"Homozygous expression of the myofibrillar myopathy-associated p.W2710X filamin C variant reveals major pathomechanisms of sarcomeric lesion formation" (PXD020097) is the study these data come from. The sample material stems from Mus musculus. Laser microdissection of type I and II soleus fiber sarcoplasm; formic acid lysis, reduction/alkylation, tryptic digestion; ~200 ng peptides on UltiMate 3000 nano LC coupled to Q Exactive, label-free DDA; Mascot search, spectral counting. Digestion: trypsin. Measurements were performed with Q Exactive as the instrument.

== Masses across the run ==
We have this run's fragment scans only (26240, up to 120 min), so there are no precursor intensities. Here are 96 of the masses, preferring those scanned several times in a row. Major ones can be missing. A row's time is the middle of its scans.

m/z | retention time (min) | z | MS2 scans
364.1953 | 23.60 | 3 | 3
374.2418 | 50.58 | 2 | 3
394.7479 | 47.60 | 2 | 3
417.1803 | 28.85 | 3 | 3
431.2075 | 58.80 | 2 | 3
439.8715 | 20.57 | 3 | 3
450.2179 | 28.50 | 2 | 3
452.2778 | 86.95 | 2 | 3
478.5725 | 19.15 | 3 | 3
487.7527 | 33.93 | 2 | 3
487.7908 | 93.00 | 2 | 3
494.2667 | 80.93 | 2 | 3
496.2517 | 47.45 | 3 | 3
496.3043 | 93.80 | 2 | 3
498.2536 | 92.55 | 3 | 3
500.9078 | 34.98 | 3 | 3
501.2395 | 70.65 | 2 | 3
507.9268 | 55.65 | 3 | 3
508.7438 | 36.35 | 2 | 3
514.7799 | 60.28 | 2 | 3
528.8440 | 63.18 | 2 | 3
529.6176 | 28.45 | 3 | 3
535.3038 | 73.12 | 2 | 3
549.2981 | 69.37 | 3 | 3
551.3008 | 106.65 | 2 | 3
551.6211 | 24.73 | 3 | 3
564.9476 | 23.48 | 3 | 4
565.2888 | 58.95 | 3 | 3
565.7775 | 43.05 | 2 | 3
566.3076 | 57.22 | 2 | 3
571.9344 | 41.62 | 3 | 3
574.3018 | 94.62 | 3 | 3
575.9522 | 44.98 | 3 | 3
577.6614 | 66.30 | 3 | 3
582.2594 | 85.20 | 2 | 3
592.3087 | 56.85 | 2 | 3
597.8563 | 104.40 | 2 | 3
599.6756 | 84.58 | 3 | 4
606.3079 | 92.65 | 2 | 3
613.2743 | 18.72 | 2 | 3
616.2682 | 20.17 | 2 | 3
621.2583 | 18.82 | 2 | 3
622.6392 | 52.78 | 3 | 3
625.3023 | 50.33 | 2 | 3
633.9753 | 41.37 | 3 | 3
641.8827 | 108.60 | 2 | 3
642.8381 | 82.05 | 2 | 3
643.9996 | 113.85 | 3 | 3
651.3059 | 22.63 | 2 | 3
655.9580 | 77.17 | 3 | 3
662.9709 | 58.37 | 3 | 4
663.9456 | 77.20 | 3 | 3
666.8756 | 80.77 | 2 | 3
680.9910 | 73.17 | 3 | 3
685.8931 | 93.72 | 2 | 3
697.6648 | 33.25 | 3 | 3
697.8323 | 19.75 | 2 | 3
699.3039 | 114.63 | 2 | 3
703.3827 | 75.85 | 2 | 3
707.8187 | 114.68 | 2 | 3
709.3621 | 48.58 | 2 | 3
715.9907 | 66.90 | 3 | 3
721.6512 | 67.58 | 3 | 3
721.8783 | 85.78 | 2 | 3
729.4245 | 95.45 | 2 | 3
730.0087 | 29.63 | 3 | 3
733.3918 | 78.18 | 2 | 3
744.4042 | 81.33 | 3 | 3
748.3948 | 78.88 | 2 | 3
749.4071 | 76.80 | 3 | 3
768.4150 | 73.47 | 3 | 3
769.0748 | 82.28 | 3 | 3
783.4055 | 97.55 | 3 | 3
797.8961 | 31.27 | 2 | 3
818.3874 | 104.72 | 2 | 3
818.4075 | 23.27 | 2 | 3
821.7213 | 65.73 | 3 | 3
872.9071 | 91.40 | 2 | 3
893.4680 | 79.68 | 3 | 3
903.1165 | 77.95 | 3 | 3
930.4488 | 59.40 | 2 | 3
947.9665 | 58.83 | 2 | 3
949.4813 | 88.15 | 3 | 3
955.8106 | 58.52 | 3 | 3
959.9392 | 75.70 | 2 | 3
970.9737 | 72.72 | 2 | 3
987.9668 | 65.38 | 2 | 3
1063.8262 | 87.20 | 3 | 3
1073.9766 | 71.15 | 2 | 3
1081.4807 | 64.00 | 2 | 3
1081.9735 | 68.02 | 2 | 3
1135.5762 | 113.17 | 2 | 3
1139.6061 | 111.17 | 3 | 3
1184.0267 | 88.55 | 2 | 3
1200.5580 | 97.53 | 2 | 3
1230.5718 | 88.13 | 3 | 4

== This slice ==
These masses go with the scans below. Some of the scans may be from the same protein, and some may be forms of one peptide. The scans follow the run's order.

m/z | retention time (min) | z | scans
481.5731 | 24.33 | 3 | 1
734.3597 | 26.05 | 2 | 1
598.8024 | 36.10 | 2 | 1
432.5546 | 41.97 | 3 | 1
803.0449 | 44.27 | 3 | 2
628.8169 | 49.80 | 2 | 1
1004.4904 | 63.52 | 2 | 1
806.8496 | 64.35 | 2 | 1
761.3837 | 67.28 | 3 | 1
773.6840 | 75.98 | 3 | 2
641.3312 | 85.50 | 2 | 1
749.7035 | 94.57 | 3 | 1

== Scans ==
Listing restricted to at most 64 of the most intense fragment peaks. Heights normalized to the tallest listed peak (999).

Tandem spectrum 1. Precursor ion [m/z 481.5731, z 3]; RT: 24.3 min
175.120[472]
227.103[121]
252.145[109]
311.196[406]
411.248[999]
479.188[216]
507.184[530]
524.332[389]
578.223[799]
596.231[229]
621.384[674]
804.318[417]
Proposed peptide: EEEHAPEPIVHR - fairly confident, 90%
Source protein: Cardiomyopathy-associated protein 5 (Cmya5, Q70KF4)
Fragment ions:
- 411.25: y(3)
- 578.22: b(5)-H2O
- 621.38: y(5)
- 507.18: b(4)-H2O
- 175.12: y(1)
- 804.32: b(7)-H2O
- 311.20: y(5) 2+
- 524.33: y(4)
- 596.23: b(5)
- 227.10: PE internal

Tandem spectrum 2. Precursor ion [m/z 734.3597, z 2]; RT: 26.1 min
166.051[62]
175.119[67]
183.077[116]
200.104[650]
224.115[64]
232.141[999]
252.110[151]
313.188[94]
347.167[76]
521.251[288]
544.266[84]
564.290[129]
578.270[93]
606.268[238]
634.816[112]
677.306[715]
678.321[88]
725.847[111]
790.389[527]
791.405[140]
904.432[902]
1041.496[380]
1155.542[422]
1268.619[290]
Proposed peptide: AQINHNIAMQN(+0.98)GR - confident, 99%
Source protein: Myozenin-2 (Myoz2, Q9JJW5)
Fragment ions:
- 232.14: y(2)
- 904.43: y(8)
- 677.31: y(6)
- 200.10: b(2)
- 790.39: y(7)
- 1155.54: y(10)
- 1041.50: y(9)
- 1268.62: y(11)
- 521.25: y(9) 2+
- 606.27: y(5)
- 252.11: NH internal
- 564.29: b(5)
- 183.08: b(2)-NH3
- 634.82: y(11) 2+
- 725.85: precursor-NH3 2+
- 313.19: b(3)
- 578.27: y(10) 2+
- 347.17: y(3)
- 175.12: y(1)
- 224.12: NH-CO internal

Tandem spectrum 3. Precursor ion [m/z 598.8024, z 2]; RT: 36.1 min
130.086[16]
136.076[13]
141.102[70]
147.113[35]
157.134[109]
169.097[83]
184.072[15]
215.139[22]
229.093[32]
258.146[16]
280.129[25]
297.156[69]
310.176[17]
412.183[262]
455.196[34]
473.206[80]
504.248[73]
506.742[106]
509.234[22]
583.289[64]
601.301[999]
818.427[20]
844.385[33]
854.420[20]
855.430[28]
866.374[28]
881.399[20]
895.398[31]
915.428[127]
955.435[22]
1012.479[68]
Proposed peptide: ALPAQDPPMEK - confident, 99%
Source protein: Heat shock protein beta-7 (Hspb7, P35385)
Fragment ions:
- 601.30: y(5)
- 412.18: PAQD internal
- 915.43: y(8)
- 157.13: a(2)
- 506.74: y(9) 2+
- 169.10: PA internal
- 504.25: y(4)
- 141.10: PA-CO internal
- 297.16: PAQ internal
- 1012.48: y(9)
- 583.29: y(5)-H2O
- 147.11: y(1)
- 455.20: PPME internal
- 844.39: y(7)
- 509.23: PAQDP internal
- 258.15: y(2)-H2O
- 130.09: y(1)-NH3

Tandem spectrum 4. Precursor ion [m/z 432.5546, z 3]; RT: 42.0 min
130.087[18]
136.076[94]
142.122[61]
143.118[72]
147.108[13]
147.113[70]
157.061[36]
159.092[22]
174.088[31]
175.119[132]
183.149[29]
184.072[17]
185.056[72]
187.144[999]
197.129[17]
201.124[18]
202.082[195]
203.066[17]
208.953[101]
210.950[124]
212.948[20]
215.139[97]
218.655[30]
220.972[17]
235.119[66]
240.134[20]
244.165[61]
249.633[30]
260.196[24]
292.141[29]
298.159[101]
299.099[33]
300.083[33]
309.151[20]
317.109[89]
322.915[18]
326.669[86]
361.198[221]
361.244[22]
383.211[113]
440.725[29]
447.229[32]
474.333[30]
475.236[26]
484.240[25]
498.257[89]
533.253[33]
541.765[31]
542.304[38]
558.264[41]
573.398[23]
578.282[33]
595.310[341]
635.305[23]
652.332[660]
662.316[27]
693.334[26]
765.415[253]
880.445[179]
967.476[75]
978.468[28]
Proposed peptide: TLNSDLGPHWR - confident, 99%
Source protein: Atypical kinase COQ8A, mitochondrial (Coq8a, Q60936)
Fragment ions:
- 187.14: a(2)
- 652.33: y(5)
- 595.31: y(4)
- 765.42: y(6)
- 361.20: y(2)
- 202.08: NS internal
- 880.45: y(7)
- 175.12: y(1)
- 383.21: y(6) 2+
- 298.16: y(4) 2+
- 215.14: b(2)
- 498.26: y(3)
- 317.11: NSD internal
- 326.67: y(5) 2+
- 967.48: y(8)
- 185.06: SD-H2O internal
- 235.12: PH internal
- 578.28: y(4)-NH3
- 299.10: NSD-H2O internal
- 174.09: NS-CO internal
- 249.63: y(3) 2+
- 292.14: GPH internal
- 440.73: y(7) 2+
- 475.24: y(8)-H2O 2+
- 484.24: y(8) 2+
- 635.31: y(5)-NH3
- 159.09: immonium W
- 203.07: SD internal
- 184.07: NS-H2O internal
- 197.13: b(2)-H2O

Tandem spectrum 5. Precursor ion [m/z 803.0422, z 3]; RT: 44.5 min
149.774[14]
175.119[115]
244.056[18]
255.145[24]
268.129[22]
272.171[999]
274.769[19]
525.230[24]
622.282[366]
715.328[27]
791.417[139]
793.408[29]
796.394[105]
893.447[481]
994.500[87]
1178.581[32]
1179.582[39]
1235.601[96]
Proposed peptide: VDGSNLEGGSQQGPSTPPNTPDPR - fairly confident, 90%
Source protein: Myozenin-2 (Myoz2, Q9JJW5)
Fragment ions:
- 272.17: y(2)
- 893.45: y(8)
- 622.28: PPNTPD internal
- 175.12: y(1)
- 796.39: y(7)
- 1235.60: y(12)
- 994.50: y(9)
- 1179.58: y(11) M+1
- 1178.58: y(11)
- 715.33: b(7)
- 255.15: y(2)-NH3
- 525.23: PNTPD internal

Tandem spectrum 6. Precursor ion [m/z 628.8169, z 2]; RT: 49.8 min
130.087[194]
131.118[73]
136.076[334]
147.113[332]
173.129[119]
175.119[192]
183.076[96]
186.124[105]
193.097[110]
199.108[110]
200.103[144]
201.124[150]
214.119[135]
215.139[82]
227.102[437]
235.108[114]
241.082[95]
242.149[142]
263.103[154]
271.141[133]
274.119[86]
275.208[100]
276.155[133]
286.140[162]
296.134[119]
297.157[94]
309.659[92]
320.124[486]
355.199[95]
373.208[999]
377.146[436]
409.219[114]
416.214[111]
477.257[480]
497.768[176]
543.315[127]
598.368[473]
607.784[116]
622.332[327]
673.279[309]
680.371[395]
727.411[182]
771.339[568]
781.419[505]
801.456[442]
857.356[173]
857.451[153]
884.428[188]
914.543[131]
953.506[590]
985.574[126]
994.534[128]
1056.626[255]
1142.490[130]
Proposed peptide: (+27.99)-SFGGVTHGLPEK - fairly confident, 85%
Source protein: Very long-chain specific acyl-CoA dehydrogenase, mitochondrial (Acadvl, P50544)
Fragment ions:
- 373.21: y(3)
- 771.34: b(8)
- 781.42: y(7)
- 320.12: b(3)
- 227.10: PE internal
- 377.15: b(4)
- 680.37: y(6)
- 147.11: y(1)
- 130.09: y(1)-NH3
- 884.43: b(9)
- 497.77: y(10) 2+
- 263.10: b(2)
- 201.12: VT internal
- 214.12: GGV internal
- 276.16: y(2)
- 994.53: y(10)
- 543.32: y(5)
- 296.13: THG internal
- 173.13: VT-CO internal
- 235.11: a(2)
- 409.22: THGL internal
- 199.11: PE-CO internal
- 355.20: y(3)-H2O

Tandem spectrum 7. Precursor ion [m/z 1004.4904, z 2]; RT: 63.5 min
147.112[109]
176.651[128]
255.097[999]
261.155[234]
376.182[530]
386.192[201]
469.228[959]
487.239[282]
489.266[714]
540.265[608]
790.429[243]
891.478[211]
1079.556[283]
Proposed peptide: (+42.01)-TEITAEGNASTTTTVIDNK - confident, 99%
Source protein: Triadin (Trdn, E9Q9K5)
Fragment ions:
- 255.10: b(2)-H2O
- 469.23: b(4)-H2O
- 489.27: y(4)
- 540.27: b(5)-H2O
- 376.18: y(3)
- 1079.56: y(10)
- 487.24: b(4)
- 790.43: y(7)
- 261.16: y(2)
- 891.48: y(8)
- 386.19: b(3)
- 147.11: y(1)

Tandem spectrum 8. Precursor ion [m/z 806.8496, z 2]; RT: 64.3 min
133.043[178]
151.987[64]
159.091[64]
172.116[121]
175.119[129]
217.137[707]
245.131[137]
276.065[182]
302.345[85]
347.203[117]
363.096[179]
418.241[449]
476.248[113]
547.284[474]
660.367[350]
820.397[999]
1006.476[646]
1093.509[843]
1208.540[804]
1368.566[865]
Proposed peptide: MLC(+57.02)DSWC(+57.02)IEAATR - confident, 99%
Source protein: Very long-chain specific acyl-CoA dehydrogenase, mitochondrial (Acadvl, P50544)
Fragment ions:
- 820.40: y(7)
- 1368.57: y(11)
- 1093.51: y(9)
- 1208.54: y(10)
- 217.14: a(2)
- 1006.48: y(8)
- 547.28: y(5)
- 418.24: y(4)
- 660.37: y(6)
- 276.07: C(+57.02)D internal
- 363.10: C(+57.02)DS internal
- 133.04: immonium C(cam)
- 245.13: b(2)
- 175.12: y(1)
- 347.20: y(3)
- 159.09: immonium W

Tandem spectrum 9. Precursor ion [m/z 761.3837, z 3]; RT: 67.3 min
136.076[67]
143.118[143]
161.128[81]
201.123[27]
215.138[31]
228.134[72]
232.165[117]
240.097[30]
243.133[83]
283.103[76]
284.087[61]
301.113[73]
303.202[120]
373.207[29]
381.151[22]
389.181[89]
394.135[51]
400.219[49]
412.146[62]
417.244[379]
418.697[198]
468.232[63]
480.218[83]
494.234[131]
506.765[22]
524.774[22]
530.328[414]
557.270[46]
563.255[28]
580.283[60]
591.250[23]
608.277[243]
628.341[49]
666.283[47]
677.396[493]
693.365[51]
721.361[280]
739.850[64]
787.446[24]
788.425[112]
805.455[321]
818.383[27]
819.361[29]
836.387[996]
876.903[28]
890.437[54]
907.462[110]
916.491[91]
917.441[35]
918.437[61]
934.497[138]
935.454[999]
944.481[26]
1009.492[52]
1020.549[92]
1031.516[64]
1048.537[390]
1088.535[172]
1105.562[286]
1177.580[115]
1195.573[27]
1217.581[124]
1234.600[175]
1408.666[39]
Proposed peptide: unidentified

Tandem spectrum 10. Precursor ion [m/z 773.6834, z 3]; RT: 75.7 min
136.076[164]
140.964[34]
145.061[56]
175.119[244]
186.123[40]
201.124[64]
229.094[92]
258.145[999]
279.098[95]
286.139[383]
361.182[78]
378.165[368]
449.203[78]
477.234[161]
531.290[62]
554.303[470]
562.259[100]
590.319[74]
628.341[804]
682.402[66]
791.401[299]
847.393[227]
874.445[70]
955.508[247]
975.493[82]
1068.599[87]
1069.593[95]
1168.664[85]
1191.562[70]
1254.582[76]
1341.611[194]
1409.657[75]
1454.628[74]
Proposed peptide: unknown

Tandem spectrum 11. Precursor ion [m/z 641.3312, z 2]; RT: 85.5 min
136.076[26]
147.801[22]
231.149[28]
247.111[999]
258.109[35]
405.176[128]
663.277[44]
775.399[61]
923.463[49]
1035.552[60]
Proposed peptide: VM(+15.99)LASRSETSGK - tentative, 60%
Source protein: Death-inducer obliterator 1 (Dido1, Q8C9B9), if the peptide is right
Fragment ions:
- 247.11: b(2)
- 1035.55: y(10)

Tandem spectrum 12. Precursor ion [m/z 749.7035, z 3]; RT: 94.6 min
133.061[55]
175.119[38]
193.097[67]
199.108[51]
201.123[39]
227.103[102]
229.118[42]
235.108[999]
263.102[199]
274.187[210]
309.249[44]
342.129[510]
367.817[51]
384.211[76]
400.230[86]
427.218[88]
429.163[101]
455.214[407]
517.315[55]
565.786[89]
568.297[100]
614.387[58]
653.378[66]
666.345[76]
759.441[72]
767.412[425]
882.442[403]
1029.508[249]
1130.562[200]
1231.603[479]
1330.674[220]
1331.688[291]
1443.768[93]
Proposed peptide: DFSPEDIIVTTFN(+0.98)NHIEVR - confident, 98%
Source protein: Heat shock protein beta-7 (Hspb7, P35385)
Fragment ions:
- 235.11: a(2)
- 342.13: PED internal
- 1231.60: y(10)
- 767.41: y(6)
- 455.21: PEDI internal
- 882.44: y(7)
- 1331.69: y(11) M+1
- 1029.51: y(8)
- 1330.67: y(11)
- 274.19: y(2)
- 1130.56: y(9)
- 263.10: b(2)
- 227.10: PE internal
- 429.16: SPED internal
- 568.30: PEDII internal
- 1443.77: y(12)
- 565.79: y(9) 2+
- 384.21: y(6) 2+
- 653.38: y(5)
- 199.11: PE-CO internal
- 229.12: DI internal
- 201.12: VT internal
- 175.12: y(1)

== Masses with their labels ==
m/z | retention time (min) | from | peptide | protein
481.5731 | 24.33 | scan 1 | EEEHAPEPIVHR | Cmya5
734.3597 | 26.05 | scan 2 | AQINHNIAMQN(+0.98)GR | Myoz2
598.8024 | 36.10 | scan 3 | ALPAQDPPMEK | Hspb7
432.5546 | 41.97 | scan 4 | TLNSDLGPHWR | Coq8a
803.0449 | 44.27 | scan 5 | VDGSNLEGGSQQGPSTPPNTPDPR | Myoz2
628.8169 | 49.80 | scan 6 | (+27.99)-SFGGVTHGLPEK | Acadvl
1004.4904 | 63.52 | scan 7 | (+42.01)-TEITAEGNASTTTTVIDNK | Trdn
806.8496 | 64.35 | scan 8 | MLC(+57.02)DSWC(+57.02)IEAATR | Acadvl
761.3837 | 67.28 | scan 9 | unknown | -
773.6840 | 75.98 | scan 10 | unknown | -
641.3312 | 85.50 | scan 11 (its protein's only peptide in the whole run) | VM(+15.99)LASRSETSGK (uncertain) | Dido1, if the peptide is right (rests on one peptide)
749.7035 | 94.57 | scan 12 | DFSPEDIIVTTFN(+0.98)NHIEVR | Hspb7

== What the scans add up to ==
- Scans 2 and 5: 2 peptides of Myozenin-2 (Myoz2, Q9JJW5). These scans cover residues 79-115 of its 264 residues.
- Scans 3 and 12: 2 peptides of Heat shock protein beta-7 (Hspb7, P35385). These scans cover residues 32-42 and 89-107 of its 169 residues.
- Scans 6 and 8: 2 peptides of Very long-chain specific acyl-CoA dehydrogenase, mitochondrial (Acadvl, P50544). These scans cover residues 288-299 and 602-614 of its 656 residues.